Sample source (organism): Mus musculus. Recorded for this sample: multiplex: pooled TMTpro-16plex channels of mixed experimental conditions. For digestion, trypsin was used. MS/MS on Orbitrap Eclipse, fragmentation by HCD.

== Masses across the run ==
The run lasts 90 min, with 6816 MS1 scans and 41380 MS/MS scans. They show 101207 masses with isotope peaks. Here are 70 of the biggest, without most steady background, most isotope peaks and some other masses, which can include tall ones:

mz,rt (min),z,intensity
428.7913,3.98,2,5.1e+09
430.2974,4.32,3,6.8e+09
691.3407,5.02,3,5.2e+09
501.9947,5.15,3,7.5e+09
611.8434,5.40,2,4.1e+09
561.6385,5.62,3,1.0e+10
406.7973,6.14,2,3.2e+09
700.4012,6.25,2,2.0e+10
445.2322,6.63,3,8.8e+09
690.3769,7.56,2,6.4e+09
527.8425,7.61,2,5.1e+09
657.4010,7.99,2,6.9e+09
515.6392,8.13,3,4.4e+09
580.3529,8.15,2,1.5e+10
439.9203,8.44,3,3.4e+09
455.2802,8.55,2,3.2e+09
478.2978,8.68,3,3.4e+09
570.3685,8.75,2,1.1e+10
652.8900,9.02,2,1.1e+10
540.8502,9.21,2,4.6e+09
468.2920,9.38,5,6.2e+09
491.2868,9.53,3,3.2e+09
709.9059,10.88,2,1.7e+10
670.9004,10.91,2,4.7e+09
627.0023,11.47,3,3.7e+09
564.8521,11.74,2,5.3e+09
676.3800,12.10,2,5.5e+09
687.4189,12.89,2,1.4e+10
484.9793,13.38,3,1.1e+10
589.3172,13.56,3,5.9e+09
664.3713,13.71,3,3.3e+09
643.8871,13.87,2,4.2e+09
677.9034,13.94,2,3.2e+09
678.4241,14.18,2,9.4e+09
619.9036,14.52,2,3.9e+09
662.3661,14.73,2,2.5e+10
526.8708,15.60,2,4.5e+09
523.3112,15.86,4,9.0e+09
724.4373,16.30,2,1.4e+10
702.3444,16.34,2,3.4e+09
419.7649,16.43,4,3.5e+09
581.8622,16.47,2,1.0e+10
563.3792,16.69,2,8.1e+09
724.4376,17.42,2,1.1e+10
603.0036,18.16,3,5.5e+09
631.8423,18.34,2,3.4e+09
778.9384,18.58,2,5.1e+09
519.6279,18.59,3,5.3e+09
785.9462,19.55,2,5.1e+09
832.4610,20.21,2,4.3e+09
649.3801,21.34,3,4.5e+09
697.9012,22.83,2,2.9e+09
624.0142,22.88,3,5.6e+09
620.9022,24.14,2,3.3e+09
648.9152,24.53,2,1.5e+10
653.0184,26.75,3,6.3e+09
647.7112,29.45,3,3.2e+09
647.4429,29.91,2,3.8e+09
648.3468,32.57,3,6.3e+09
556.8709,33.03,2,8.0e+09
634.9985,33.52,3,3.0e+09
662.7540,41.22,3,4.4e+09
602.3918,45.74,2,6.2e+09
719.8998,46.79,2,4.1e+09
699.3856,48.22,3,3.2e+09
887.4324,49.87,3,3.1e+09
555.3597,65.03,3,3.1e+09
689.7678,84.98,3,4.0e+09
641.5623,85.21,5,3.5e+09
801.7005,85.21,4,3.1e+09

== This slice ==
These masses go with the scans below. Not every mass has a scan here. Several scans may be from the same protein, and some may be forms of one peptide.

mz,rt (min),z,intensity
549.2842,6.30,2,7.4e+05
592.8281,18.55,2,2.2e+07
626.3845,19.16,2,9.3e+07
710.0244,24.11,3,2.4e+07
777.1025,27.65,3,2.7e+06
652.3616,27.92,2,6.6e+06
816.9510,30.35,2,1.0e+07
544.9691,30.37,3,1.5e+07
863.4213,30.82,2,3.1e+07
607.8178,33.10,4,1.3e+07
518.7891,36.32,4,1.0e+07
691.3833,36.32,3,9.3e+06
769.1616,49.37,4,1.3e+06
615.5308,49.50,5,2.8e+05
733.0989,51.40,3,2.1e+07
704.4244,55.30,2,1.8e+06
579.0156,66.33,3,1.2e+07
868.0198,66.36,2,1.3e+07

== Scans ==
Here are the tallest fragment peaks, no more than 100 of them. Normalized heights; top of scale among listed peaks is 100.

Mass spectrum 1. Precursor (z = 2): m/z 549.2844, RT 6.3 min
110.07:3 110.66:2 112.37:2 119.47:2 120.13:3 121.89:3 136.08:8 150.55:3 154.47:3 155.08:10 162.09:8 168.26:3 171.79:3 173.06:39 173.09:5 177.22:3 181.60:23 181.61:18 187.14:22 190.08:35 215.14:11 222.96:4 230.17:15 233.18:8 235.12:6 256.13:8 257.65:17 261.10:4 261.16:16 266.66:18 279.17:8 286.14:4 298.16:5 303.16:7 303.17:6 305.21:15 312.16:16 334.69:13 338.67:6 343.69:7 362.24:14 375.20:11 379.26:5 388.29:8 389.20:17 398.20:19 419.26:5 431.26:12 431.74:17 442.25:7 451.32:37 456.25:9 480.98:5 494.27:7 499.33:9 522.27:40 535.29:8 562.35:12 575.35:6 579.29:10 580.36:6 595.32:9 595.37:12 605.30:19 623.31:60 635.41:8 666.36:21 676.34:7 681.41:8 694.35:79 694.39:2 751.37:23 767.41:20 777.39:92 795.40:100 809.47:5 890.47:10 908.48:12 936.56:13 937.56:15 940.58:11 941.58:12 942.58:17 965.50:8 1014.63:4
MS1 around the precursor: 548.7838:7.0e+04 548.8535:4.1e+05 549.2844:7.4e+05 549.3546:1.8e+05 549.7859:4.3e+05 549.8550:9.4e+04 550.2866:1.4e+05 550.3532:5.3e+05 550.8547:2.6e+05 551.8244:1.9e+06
Likeliest peptide: [+304.2071]-GC[+57.0215]TATLGN (99%)
From: Small ribosomal subunit protein uS5 (Rps2, P25444)
Annotated peaks: 795.40 -> b5, 777.39 -> b5-18, 694.35 -> b4, 623.31 -> b3, 522.27 -> b2, 173.06 -> y2-17, 190.08 -> y2, 187.14 -> TL-28 internal, 666.36 -> a4, 767.41 -> a5, 605.30 -> b3-18, 305.21 -> tag ion, 362.24 -> b1, 908.48 -> b6, 215.14 -> TL internal, 890.47 -> b6-18, 155.08 -> TA-18 internal, 595.32 -> a3, 965.50 -> b7, 676.34 -> b4-18, 494.27 -> a2, 303.17 -> y3, 173.09 -> TA internal, 286.14 -> y3-17

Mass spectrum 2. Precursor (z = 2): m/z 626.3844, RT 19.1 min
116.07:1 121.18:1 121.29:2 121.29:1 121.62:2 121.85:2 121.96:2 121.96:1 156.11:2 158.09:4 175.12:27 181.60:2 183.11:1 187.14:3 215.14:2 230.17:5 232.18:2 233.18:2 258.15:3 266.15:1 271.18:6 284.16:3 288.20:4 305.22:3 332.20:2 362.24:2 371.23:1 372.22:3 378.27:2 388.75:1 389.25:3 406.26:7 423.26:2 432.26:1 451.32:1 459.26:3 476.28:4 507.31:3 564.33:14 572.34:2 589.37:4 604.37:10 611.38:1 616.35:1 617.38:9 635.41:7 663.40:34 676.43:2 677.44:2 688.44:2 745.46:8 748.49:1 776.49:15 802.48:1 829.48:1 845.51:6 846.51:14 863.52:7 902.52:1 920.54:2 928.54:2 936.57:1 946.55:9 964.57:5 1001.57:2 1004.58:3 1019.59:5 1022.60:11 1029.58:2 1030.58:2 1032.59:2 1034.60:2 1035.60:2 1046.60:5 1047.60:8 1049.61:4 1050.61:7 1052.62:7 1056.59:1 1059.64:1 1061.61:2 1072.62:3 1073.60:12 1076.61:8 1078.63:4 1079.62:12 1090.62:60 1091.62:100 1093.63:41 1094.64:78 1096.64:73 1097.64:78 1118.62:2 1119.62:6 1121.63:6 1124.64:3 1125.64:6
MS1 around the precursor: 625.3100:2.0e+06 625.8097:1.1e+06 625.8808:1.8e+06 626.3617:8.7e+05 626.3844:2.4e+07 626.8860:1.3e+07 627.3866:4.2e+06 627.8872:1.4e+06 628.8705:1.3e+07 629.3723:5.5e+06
Likeliest peptide: [+304.2071]-TTGVLSTLR (99%)
From: GMP synthase [glutamine-hydrolyzing] (Gmps, Q3THK7)
Annotated peaks: 663.40 -> b4, 175.12 -> y1, 776.49 -> b5, 846.51 -> y8, 564.33 -> b3, 617.38 -> parent-18^2+, 946.55 -> b7-18, 745.46 -> y7, 635.41 -> a4, 863.52 -> b6, 406.26 -> b1, 845.51 -> b6-18, 271.18 -> y2-17, 964.57 -> b7, 288.20 -> y2, 476.28 -> y4, 158.09 -> y1-17, 589.37 -> y5, 372.22 -> y3-17, 305.22 -> tag ion, 459.26 -> y4-17, 258.15 -> TGV internal, 507.31 -> b2, 389.25 -> y3, 572.34 -> y5-17, 378.27 -> a1, 688.44 -> y6, 829.48 -> y8-17, 936.57 -> a7, 748.49 -> a5, 1059.64 -> b8-18, 371.23 -> TGVL internal

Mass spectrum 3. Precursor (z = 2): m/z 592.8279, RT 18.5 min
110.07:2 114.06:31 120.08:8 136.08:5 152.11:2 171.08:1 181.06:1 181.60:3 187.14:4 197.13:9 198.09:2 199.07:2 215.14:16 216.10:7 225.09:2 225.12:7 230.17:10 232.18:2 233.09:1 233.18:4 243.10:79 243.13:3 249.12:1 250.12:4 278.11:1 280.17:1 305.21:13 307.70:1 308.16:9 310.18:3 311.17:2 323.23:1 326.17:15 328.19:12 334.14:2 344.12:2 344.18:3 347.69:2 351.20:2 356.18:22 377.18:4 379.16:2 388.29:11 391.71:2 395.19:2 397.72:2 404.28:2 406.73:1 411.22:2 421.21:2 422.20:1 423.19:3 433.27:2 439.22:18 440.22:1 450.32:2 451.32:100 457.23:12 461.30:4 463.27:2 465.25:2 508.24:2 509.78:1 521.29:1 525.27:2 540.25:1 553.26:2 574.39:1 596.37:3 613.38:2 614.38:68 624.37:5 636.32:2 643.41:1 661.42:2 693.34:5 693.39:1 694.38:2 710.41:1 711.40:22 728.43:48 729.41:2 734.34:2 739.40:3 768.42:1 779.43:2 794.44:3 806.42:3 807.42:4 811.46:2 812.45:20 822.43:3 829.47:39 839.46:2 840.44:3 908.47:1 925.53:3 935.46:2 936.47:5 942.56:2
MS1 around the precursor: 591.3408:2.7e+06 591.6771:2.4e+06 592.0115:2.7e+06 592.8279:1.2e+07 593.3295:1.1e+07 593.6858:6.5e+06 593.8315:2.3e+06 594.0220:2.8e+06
Likeliest peptide: [+42.0106]-AELTNYK[+304.2071] (70%); or [+42.0106]-AEITNYK[+304.2071] (30%)
Leucine and isoleucine cannot be told apart here.
From: Leucine zipper protein 1 (Luzp1, Q8R4U7) (or a close relative)
Annotated peaks for the leading candidate: 451.32 -> y1, 243.10 -> b2, 614.38 -> y2, 728.43 -> y3, 829.47 -> y4, 114.06 -> b1, 711.40 -> y3-17, 356.18 -> b3, 812.45 -> y4-17, 439.22 -> b4-18, 215.14 -> LT internal, 326.17 -> ELT-18 internal, 305.21 -> tag ion, 457.23 -> b4, 328.19 -> a3, 197.13 -> LT-18 internal, 225.12 -> EL-18 internal, 216.10 -> TN internal, 136.08 -> immonium Y, 250.12 -> NY-28 internal, 187.14 -> LT-28 internal, 243.13 -> EL internal, 925.53 -> y5-17, 344.18 -> ELT internal, 596.37 -> y2-18, 811.46 -> y4-18, 734.34 -> b6, 379.16 -> TNY internal, 198.09 -> TN-18 internal, 225.09 -> b2-18, 942.56 -> y5, 553.26 -> b5-18, 463.27 -> y5-17^2+, 278.11 -> NY internal, 710.41 -> y3-18, 406.73 -> y4-17^2+

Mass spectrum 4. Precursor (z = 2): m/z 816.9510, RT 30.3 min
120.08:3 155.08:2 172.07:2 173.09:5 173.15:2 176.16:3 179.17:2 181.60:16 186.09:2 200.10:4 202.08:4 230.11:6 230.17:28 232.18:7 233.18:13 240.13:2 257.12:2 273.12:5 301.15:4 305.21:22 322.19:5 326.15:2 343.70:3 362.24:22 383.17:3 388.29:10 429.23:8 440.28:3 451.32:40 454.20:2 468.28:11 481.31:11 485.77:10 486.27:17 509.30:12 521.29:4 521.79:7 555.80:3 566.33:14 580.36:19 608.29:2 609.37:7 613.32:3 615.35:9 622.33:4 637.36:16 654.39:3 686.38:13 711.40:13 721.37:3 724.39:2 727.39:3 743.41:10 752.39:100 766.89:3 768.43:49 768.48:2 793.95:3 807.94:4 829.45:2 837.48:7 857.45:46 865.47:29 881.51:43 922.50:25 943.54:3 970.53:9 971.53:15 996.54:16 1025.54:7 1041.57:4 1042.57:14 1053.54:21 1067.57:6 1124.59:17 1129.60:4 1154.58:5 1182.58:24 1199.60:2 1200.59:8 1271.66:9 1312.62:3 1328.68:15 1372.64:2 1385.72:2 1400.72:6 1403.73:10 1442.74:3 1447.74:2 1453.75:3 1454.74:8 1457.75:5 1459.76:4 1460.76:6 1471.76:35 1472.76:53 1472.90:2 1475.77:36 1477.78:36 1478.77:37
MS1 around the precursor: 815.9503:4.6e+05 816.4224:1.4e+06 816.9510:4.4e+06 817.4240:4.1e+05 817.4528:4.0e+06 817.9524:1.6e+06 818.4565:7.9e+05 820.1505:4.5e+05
Likeliest peptide: [+304.2071]-GFGADIGMEK[+304.2071] (99%)
From: C-1-tetrahydrofolate synthase, cytoplasmic (Mthfd1, Q922D8) (or a close relative)
Annotated peaks: 752.39 -> b5, 768.43 -> y4, 881.51 -> y5, 451.32 -> y1, 865.47 -> b6, 922.50 -> b7, 1182.58 -> b9, 362.24 -> b1, 305.21 -> tag ion, 1053.54 -> b8, 580.36 -> y2, 1124.59 -> y8, 637.36 -> b4, 996.54 -> y6, 566.33 -> b3, 711.40 -> y3, 509.30 -> b2, 481.31 -> a2, 1271.66 -> y9, 609.37 -> a4, 1025.54 -> a8, 837.48 -> a6, 1067.57 -> y7, 1154.58 -> a9, 807.94 -> parent-18^2+, 120.08 -> immonium F

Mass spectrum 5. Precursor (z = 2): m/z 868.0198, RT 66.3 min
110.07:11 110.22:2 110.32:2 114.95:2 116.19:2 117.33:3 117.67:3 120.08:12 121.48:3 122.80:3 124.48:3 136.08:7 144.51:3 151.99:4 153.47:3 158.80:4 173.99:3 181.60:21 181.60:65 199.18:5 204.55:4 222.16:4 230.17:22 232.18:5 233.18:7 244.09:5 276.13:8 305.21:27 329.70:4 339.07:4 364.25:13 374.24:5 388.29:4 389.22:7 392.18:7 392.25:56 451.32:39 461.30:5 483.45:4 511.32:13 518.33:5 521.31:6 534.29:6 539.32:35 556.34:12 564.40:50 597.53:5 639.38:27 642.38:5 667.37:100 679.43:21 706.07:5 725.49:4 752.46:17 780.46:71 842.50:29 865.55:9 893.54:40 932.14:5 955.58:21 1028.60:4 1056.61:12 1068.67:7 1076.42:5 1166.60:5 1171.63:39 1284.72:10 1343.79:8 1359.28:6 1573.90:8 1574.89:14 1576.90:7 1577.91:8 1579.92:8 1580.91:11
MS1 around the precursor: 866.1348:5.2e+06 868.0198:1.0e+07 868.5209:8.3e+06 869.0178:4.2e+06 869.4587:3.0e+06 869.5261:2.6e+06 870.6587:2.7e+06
Likeliest peptide: [+304.2071]-SFQLLYDLK[+304.2071] (99%)
From: C-1-tetrahydrofolate synthase, cytoplasmic (Mthfd1, Q922D8)
Annotated peaks: 667.37 -> b3, 780.46 -> b4, 392.25 -> b1, 564.40 -> y2, 893.54 -> b5, 451.32 -> y1, 1171.63 -> b7, 539.32 -> b2, 842.50 -> y4, 639.38 -> a3, 305.21 -> tag ion, 679.43 -> y3, 955.58 -> y5, 752.46 -> a4, 364.25 -> a1, 511.32 -> a2, 120.08 -> immonium F, 1056.61 -> b6, 1284.72 -> b8, 865.55 -> a5, 276.13 -> FQ internal, 1343.79 -> y8, 136.08 -> immonium Y, 1068.67 -> y6, 392.18 -> LYD internal, 389.22 -> FQL internal, 521.31 -> b2-18

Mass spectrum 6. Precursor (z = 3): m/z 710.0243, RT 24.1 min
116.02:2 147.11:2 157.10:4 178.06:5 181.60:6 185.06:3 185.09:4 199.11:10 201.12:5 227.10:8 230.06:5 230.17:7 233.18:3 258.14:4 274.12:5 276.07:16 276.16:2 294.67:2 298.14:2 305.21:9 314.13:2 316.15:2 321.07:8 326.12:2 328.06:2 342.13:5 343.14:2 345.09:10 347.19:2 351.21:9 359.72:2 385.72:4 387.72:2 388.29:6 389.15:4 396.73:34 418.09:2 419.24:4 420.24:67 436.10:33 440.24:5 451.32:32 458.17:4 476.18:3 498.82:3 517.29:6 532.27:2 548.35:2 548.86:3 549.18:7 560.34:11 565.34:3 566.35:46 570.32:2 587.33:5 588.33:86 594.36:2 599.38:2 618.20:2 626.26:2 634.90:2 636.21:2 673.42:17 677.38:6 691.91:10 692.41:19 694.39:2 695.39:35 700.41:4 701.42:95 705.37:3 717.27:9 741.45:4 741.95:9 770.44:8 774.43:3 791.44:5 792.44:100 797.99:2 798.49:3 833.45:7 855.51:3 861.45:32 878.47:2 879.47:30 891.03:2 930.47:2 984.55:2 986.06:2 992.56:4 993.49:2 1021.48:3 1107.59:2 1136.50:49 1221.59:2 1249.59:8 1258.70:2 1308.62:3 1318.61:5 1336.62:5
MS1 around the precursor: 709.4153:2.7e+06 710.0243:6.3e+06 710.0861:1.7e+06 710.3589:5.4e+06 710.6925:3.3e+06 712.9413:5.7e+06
Likeliest peptide: [+304.2071]-DPALC[+57.0215]C[+57.0215]DLSPEDK[+304.2071] (99%)
From: Extracellular matrix protein 1 (Ecm1, Q61508)
Annotated peaks: 792.44 -> y4, 701.42 -> b4, 588.33 -> b3, 420.24 -> b1, 1136.50 -> b7, 566.35 -> y2, 695.39 -> y3, 396.73 -> y4^2+, 436.10 -> C[+57.0215]C[+57.0215]D internal, 451.32 -> y1, 861.45 -> b5, 879.47 -> y5, 673.42 -> a4, 276.07 -> C[+57.0215]D internal, 560.34 -> a3, 199.11 -> PE-28 internal, 717.27 -> PALC[+57.0215]C[+57.0215]D internal, 305.21 -> tag ion, 227.10 -> PE internal, 1249.59 -> b8, 321.07 -> C[+57.0215]C[+57.0215] internal, 549.18 -> LC[+57.0215]C[+57.0215]D internal, 833.45 -> a5, 517.29 -> b2, 677.38 -> y3-18, 274.12 -> LC[+57.0215] internal, 1336.62 -> b9, 201.12 -> LS internal, 440.24 -> y5^2+, 342.13 -> PED internal, 1318.61 -> b9-18, 389.15 -> C[+57.0215]DL internal, 157.10 -> SP-28 internal, 185.09 -> SP internal, 992.56 -> y6, 1021.48 -> b6, 774.43 -> y4-18, 476.18 -> C[+57.0215]DLS internal, 1308.62 -> a9, 387.72 -> y4-18^2+, 1107.59 -> y7, 316.15 -> DLS internal, 1221.59 -> a8, 314.13 -> SPE internal, 993.49 -> a6, 298.14 -> DLS-18 internal, 570.32 -> b3-18

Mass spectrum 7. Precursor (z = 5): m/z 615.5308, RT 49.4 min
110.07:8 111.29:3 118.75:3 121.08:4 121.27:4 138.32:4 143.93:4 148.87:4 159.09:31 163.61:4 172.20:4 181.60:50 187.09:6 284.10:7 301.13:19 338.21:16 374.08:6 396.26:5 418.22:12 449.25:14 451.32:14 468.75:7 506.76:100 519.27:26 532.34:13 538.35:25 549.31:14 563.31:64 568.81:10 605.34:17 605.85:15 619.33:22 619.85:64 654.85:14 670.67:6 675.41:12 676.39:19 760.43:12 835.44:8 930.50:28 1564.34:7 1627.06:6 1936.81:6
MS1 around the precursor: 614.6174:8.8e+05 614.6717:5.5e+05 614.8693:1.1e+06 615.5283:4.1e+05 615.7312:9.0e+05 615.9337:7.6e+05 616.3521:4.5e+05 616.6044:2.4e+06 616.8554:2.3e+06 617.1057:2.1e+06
Likeliest peptide: [+304.2071]-VGAPMHDLLLWNNATVTTC[+57.0215]HSK[+304.2071] (99%)
From: C-1-tetrahydrofolate synthase, cytoplasmic (Mthfd1, Q922D8)
Annotated peaks: 506.76 -> b7^2+, 619.85 -> b9^2+, 563.31 -> b8^2+, 159.09 -> immonium W, 519.27 -> y6^2+, 538.35 -> y2, 619.33 -> y8^2+, 301.13 -> WN internal, 676.39 -> b10^2+, 338.21 -> y3^2+, 449.25 -> b6^2+, 654.85 -> y9^2+, 451.32 -> y1, 532.34 -> b3, 675.41 -> y3, 760.43 -> b5, 418.22 -> y4^2+, 568.81 -> y7^2+, 835.44 -> y4, 110.07 -> immonium H, 468.75 -> y5^2+

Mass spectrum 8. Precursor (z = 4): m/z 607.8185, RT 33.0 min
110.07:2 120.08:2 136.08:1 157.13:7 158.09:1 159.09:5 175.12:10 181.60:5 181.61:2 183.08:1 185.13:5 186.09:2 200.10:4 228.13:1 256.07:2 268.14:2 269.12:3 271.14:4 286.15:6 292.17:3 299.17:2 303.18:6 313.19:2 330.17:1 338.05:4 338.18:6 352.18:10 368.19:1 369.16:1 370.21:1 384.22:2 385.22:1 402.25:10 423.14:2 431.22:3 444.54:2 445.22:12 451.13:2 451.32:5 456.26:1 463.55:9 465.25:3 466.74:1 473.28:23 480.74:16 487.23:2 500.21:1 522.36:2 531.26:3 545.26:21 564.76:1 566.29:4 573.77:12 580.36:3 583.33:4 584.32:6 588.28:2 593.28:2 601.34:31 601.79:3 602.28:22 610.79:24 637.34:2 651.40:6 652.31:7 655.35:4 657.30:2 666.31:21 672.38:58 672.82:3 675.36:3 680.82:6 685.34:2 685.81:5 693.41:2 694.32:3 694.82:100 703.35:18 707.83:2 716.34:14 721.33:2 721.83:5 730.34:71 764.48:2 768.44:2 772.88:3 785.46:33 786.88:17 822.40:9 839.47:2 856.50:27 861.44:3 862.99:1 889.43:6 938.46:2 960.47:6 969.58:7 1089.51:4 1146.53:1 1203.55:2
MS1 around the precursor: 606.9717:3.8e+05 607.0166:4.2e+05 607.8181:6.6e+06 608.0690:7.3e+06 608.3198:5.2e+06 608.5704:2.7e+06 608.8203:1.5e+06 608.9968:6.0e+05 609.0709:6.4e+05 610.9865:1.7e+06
Likeliest peptide: [+304.2071]-C[+57.0215]THWAEGGQGALALAQAVQR (99%)
From: C-1-tetrahydrofolate synthase, cytoplasmic (Mthfd1, Q922D8)
Annotated peaks: 694.82 -> b10^2+, 730.34 -> b11^2+, 672.38 -> y6, 785.46 -> y7, 601.34 -> y5, 856.50 -> y8, 473.28 -> y4, 602.28 -> b8^2+, 666.31 -> b9^2+, 545.26 -> b6^2+, 703.35 -> b3, 786.88 -> b12^2+, 480.74 -> b5^2+, 445.22 -> b4^2+, 573.77 -> b7^2+, 402.25 -> y3, 352.18 -> b3^2+, 175.12 -> y1, 822.40 -> b13^2+, 969.58 -> y9, 157.13 -> AL-28 internal, 960.47 -> b5, 303.18 -> y2, 584.32 -> y5-17, 889.43 -> b4, 286.15 -> y2-17, 185.13 -> AL internal, 685.81 -> b10-18^2+, 159.09 -> immonium W, 721.83 -> b11-17^2+, 200.10 -> AQ internal, 271.14 -> AQA internal, 566.29 -> b2, 1089.51 -> b6, 861.44 -> a4, 675.36 -> a3, 465.25 -> b1, 768.44 -> y7-17, 593.28 -> b8-18^2+, 186.09 -> GQ internal, 721.33 -> b11-18^2+, 299.17 -> QAV internal, 384.22 -> ALAQ internal, 110.07 -> immonium H, 685.34 -> b3-18, 839.47 -> y8-17, 313.19 -> LAQ internal, 1203.55 -> b8, 657.30 -> b9-18^2+, 228.13 -> VQ internal, 564.76 -> b7-18^2+, 158.09 -> y1-17, 456.26 -> y4-17, 370.21 -> QGAL internal, 385.22 -> y3-17, 1146.53 -> b7

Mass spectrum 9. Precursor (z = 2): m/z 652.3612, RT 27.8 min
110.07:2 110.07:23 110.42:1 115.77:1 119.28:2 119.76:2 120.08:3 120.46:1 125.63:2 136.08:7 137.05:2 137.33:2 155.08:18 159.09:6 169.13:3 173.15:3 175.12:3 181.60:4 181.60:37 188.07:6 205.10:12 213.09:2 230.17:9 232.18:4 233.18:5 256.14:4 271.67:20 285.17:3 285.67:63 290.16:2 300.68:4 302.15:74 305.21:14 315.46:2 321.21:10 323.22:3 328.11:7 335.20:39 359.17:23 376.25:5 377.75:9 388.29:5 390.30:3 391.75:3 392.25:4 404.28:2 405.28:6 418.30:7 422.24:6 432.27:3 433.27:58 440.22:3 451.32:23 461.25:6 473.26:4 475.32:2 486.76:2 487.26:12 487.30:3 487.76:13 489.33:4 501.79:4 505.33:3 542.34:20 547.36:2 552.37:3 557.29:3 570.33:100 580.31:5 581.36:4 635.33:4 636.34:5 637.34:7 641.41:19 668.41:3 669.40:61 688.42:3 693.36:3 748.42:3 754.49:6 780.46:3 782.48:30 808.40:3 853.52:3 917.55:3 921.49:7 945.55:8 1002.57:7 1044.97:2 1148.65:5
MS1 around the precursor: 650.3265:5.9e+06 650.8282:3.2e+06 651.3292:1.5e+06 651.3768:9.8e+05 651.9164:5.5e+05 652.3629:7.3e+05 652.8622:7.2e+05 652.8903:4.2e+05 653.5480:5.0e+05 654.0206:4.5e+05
Likeliest peptide: [+304.2071]-QHVIYGPW (99%)
From: Extracellular matrix protein 1 (Ecm1, Q61508)
Annotated peaks: 570.33 -> b2, 302.15 -> y2, 669.40 -> b3, 433.27 -> b1, 782.48 -> b4, 359.17 -> y3, 110.07 -> immonium H, 542.34 -> a2, 641.41 -> a3, 155.08 -> GP internal, 305.21 -> tag ion, 205.10 -> y1, 945.55 -> b5, 136.08 -> immonium Y, 1002.57 -> b6, 405.28 -> a1, 159.09 -> immonium W, 754.49 -> a4, 501.79 -> b6^2+, 391.75 -> b4^2+, 917.55 -> a5

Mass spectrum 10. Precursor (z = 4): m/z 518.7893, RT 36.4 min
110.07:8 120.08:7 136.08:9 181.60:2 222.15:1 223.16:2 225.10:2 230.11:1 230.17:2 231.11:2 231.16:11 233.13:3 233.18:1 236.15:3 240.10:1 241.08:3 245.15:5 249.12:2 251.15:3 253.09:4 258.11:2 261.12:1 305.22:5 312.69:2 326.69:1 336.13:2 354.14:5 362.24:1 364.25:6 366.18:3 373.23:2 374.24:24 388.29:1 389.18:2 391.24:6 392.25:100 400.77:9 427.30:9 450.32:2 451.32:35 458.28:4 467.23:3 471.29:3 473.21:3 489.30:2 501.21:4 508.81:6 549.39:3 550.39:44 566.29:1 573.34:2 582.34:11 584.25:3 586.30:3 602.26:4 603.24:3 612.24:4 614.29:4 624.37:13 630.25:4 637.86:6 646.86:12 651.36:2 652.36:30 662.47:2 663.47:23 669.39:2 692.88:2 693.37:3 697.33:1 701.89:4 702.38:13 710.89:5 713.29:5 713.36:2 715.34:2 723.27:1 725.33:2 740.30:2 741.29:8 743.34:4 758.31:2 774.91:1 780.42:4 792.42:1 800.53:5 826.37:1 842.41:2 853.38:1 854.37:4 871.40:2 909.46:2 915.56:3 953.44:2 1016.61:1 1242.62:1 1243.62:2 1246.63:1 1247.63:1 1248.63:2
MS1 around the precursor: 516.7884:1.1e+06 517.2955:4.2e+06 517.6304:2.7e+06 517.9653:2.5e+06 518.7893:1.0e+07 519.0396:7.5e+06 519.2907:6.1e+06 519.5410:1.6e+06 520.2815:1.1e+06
Likeliest peptide: [+304.2071]-SPYQEFTDHLVK[+304.2071] (99%)
From: Small ribosomal subunit protein uS5 (Rps2, P25444)
Annotated peaks: 392.25 -> b1, 550.39 -> y2, 451.32 -> y1, 652.36 -> b3, 663.47 -> y3, 702.38 -> y9-17^2+, 624.37 -> a3, 646.86 -> y8^2+, 582.34 -> y7^2+, 136.08 -> immonium Y, 400.77 -> y4^2+, 110.07 -> immonium H, 120.08 -> immonium F, 508.81 -> y6^2+, 637.86 -> y8-18^2+, 364.25 -> a1, 305.22 -> tag ion, 354.14 -> TDH internal, 800.53 -> y4, 710.89 -> y9^2+, 701.89 -> y9-18^2+, 780.42 -> b4, 253.09 -> DH internal, 501.21 -> FTDH internal, 458.28 -> y5^2+, 251.15 -> HL internal, 233.13 -> PY-28 internal, 915.56 -> y5, 366.18 -> DHL internal, 467.23 -> TDHL internal, 471.29 -> b2-18, 573.34 -> y7-18^2+, 258.11 -> QE internal, 249.12 -> FT internal, 231.11 -> FT-18 internal, 489.30 -> b2, 223.16 -> HL-28 internal, 336.13 -> TDH-18 internal, 225.10 -> DH-28 internal, 909.46 -> b5, 389.18 -> PYQ internal, 1016.61 -> y6, 240.10 -> QE-18 internal, 792.42 -> y10^2+, 230.11 -> QE-28 internal, 261.12 -> PY internal

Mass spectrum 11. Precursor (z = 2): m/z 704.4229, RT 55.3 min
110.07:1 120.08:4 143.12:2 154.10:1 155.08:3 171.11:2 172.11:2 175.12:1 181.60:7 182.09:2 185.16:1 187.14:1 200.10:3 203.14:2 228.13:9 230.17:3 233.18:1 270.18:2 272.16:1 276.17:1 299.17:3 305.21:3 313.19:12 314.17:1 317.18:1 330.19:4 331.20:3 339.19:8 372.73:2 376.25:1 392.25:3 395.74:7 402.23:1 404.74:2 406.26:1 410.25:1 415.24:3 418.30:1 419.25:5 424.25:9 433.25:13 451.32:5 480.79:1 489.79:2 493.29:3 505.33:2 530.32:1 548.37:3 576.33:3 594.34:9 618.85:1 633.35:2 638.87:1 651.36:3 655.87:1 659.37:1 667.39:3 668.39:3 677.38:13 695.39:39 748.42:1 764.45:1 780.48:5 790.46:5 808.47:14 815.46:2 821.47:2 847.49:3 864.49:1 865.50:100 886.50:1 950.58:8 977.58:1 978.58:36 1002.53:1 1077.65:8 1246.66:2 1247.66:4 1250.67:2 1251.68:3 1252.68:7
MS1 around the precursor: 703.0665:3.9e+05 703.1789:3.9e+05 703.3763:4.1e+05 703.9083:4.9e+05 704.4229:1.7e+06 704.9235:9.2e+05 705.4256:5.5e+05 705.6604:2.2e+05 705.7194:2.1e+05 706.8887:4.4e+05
Likeliest peptide: [+304.2071]-STTTIGLVQAL (99%)
From: C-1-tetrahydrofolate synthase, cytoplasmic (Mthfd1, Q922D8)
Annotated peaks: 865.50 -> b6, 695.39 -> b4, 978.58 -> b7, 808.47 -> b5, 677.38 -> b4-18, 313.19 -> y3-18, 228.13 -> VQ internal, 594.34 -> b3, 950.58 -> a7, 1077.65 -> b8, 780.48 -> a5, 790.46 -> b5-18, 305.21 -> tag ion, 576.33 -> b3-18, 392.25 -> b1, 847.49 -> b6-18, 493.29 -> b2, 331.20 -> y3, 200.10 -> QA internal, 299.17 -> VQA internal, 667.39 -> a4, 172.11 -> QA-28 internal, 143.12 -> IG-28 internal, 203.14 -> y2, 171.11 -> IG internal, 270.18 -> GLV internal, 272.16 -> TIG internal, 314.17 -> y3-17

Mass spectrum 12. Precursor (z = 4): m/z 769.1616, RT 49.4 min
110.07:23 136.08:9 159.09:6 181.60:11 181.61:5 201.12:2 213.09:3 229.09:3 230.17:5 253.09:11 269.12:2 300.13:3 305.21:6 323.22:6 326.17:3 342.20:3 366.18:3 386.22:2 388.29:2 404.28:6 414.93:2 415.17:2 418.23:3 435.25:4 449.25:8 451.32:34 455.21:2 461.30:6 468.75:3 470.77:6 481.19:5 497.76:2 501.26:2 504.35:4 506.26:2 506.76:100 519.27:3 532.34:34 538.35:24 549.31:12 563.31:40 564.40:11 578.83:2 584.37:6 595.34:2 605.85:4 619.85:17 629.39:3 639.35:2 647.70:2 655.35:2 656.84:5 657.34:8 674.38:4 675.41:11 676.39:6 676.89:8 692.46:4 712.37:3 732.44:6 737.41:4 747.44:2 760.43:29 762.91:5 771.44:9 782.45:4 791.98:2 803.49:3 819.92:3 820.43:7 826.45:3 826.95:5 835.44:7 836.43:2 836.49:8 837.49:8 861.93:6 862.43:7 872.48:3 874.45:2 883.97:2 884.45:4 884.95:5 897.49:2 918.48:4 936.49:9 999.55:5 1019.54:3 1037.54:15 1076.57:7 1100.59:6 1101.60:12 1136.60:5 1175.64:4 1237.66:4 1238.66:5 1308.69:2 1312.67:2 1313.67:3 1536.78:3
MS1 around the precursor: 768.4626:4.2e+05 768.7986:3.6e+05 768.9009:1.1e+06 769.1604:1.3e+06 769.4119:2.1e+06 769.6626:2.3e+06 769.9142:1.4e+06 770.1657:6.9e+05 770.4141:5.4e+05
Same neutral mass as scan 7, in a different charge state and at about the same time. The peaks in common include scan 7's b10^2+, y1, y2, y3, y4, y4^2+, y5^2+ and y6^2+.
Likeliest peptide: [+304.2071]-VGAPMHDLLLWNNATVTTC[+57.0215]HSK[+304.2071] (99%)
From: C-1-tetrahydrofolate synthase, cytoplasmic (Mthfd1, Q922D8)
Annotated peaks: 506.76 -> b7^2+, 563.31 -> b8^2+, 451.32 -> y1, 532.34 -> b3, 760.43 -> b5, 538.35 -> y2, 110.07 -> immonium H, 619.85 -> b9^2+, 1037.54 -> y6, 675.41 -> y3, 253.09 -> HD internal, 936.49 -> y5, 449.25 -> b6^2+, 676.89 -> b10^2+ iso1, 835.44 -> y4, 862.43 -> y12^2+ iso1, 159.09 -> immonium W, 461.30 -> b2, 404.28 -> b1, 305.21 -> tag ion, 676.39 -> b10^2+, 732.44 -> a5, 861.93 -> y12^2+, 481.19 -> PMHD internal, 1238.66 -> y8 iso1, 826.95 -> b12^2+ iso1, 1136.60 -> y7, 1237.66 -> y8, 504.35 -> a3, 918.48 -> y13^2+, 519.27 -> y6^2+, 300.13 -> NNA internal, 418.23 -> y4^2+, 342.20 -> DLL internal, 1536.78 -> y11, 826.45 -> b12^2+, 629.39 -> b4, 366.18 -> HDL internal, 229.09 -> NN internal, 468.75 -> y5^2+, 201.12 -> TV internal, 497.76 -> b7-18^2+, 1308.69 -> y9, 897.49 -> b6, 415.17 -> WNN internal

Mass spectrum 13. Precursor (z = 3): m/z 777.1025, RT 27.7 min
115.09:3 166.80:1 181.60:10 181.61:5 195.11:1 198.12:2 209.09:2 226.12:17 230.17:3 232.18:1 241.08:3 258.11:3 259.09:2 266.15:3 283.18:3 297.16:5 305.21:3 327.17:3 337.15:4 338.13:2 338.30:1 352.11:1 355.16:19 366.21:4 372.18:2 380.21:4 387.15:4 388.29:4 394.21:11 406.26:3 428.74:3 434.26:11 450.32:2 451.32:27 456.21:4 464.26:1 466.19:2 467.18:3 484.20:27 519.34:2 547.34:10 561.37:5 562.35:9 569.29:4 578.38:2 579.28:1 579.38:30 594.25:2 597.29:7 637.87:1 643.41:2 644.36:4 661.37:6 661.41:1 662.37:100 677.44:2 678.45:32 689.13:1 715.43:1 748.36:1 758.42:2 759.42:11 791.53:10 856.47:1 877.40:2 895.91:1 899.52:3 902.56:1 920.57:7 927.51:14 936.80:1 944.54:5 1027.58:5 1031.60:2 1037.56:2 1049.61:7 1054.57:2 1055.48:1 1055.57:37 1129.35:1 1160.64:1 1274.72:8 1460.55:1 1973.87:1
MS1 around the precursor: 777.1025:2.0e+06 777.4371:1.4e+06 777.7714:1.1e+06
Likeliest peptide: [+304.2071]-EIDPPAQPQEEIVQK[+304.2071] (99%)
From: Extracellular matrix protein 1 (Ecm1, Q61508)
Annotated peaks: 662.37 -> b3, 1055.57 -> b7, 678.45 -> y3, 579.38 -> y2, 451.32 -> y1, 484.20 -> PQEE internal, 355.16 -> PQE internal, 226.12 -> QP internal, 927.51 -> b6, 394.21 -> PPAQ internal, 759.42 -> b4, 434.26 -> b1, 791.53 -> y4, 547.34 -> b2, 562.35 -> y2-17, 1274.72 -> y8, 1049.61 -> y6, 920.57 -> y5, 597.29 -> PQEEI internal, 297.16 -> PAQ internal, 561.37 -> y2-18, 1027.58 -> a7, 337.15 -> PQE-18 internal, 387.15 -> QEE internal, 644.36 -> b3-18, 305.21 -> tag ion, 266.15 -> PPA internal, 406.26 -> a1, 899.52 -> a6, 241.08 -> EE-18 internal, 258.11 -> QE internal, 198.12 -> QP-28 internal, 259.09 -> EE internal, 1037.56 -> b7-18, 372.18 -> EEI internal, 519.34 -> a2, 1031.60 -> y6-18, 856.47 -> b5, 902.56 -> y5-18, 637.87 -> y8^2+, 661.41 -> y3-17, 195.11 -> PP internal, 1160.64 -> y7-17

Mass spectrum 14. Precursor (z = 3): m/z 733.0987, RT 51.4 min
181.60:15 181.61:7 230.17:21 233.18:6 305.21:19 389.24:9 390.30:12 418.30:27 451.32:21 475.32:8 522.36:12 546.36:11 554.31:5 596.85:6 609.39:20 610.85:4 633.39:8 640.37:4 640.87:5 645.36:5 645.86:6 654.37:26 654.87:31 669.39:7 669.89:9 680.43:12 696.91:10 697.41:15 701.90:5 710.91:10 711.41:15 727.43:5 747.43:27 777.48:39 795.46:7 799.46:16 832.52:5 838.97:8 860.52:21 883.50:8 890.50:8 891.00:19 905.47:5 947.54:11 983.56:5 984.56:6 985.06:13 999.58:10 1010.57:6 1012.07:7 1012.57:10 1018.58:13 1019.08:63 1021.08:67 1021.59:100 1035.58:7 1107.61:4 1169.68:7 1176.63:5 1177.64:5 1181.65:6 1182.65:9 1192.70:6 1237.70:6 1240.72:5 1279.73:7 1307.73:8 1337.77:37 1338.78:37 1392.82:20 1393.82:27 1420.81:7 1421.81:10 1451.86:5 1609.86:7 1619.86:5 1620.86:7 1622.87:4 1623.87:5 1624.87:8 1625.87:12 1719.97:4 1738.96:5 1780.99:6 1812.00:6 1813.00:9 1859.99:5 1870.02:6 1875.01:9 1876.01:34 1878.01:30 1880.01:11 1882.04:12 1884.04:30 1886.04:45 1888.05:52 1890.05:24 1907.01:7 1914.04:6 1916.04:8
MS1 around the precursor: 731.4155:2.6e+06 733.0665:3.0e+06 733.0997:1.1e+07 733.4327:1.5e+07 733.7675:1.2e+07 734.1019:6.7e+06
Likeliest peptide: [+304.2071]-IVYPLSGAASLNQQK[+304.2071] (90%)
From: Predicted gene, 50457 (Gm50457, A0A571BEW1)
Annotated peaks: 1021.59 -> y6, 777.48 -> b4, 654.87 -> y10^2+ iso1, 418.30 -> b1, 654.37 -> y10^2+, 451.32 -> y1, 305.21 -> tag ion, 711.41 -> y11^2+ iso1, 680.43 -> b3, 390.30 -> a1, 1421.81 -> y11 iso1, 710.91 -> y11^2+, 890.50 -> y14^2+, 1307.73 -> y10, 1420.81 -> y11, 645.86 -> y10-18^2+ iso1, 727.43 -> parent-17^3+, 701.90 -> y11-18^2+, 645.36 -> y10-18^2+, 610.85 -> y9^2+

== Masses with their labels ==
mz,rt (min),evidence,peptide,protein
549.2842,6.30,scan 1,[+304.2071]-GC[+57.0215]TATLGN,Rps2
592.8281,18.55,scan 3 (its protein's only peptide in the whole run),[+42.0106]-AELTNYK[+304.2071] (I or L uncertain),Luzp1 (or a close relative) (rests on one peptide)
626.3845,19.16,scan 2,[+304.2071]-TTGVLSTLR,Gmps
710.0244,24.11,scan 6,[+304.2071]-DPALC[+57.0215]C[+57.0215]DLSPEDK[+304.2071],Ecm1
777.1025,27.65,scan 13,[+304.2071]-EIDPPAQPQEEIVQK[+304.2071],Ecm1
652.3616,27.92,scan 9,[+304.2071]-QHVIYGPW,Ecm1
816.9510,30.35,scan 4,[+304.2071]-GFGADIGMEK[+304.2071],Mthfd1 (or a close relative)
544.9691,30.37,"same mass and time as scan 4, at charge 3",[+304.2071]-GFGADIGMEK[+304.2071],Mthfd1 (or a close relative)
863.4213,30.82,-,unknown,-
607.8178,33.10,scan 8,[+304.2071]-C[+57.0215]THWAEGGQGALALAQAVQR,Mthfd1
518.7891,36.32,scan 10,[+304.2071]-SPYQEFTDHLVK[+304.2071],Rps2
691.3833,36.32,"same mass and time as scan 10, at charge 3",[+304.2071]-SPYQEFTDHLVK[+304.2071],Rps2
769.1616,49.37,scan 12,[+304.2071]-VGAPMHDLLLWNNATVTTC[+57.0215]HSK[+304.2071],Mthfd1
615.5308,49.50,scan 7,[+304.2071]-VGAPMHDLLLWNNATVTTC[+57.0215]HSK[+304.2071],Mthfd1
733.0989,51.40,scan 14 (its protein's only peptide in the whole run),[+304.2071]-IVYPLSGAASLNQQK[+304.2071],"Predicted gene, 50457 (A0A571BEW1) (rests on one peptide)"
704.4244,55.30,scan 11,[+304.2071]-STTTIGLVQAL,Mthfd1
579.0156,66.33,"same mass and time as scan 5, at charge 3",[+304.2071]-SFQLLYDLK[+304.2071],Mthfd1
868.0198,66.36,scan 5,[+304.2071]-SFQLLYDLK[+304.2071],Mthfd1

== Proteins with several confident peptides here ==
- Scans 1 and 10: 2 peptides of Small ribosomal subunit protein uS5 (Rps2, P25444). These scans cover residues 228-235 and 264-275 of its 293 residues.
- Scans 4, 5, 7, 8, 11 and 12: 5 peptides of C-1-tetrahydrofolate synthase, cytoplasmic (Mthfd1, Q922D8). These scans cover residues 177-198, 387-397, 670-679, 785-804 and 811-819 of its 935 residues. 1 of the peptides could also come from a close relative.
- Scans 6, 9 and 13: 3 peptides of Extracellular matrix protein 1 (Ecm1, Q61508). These scans cover residues 133-147, 205-212 and 501-513 of its 559 residues.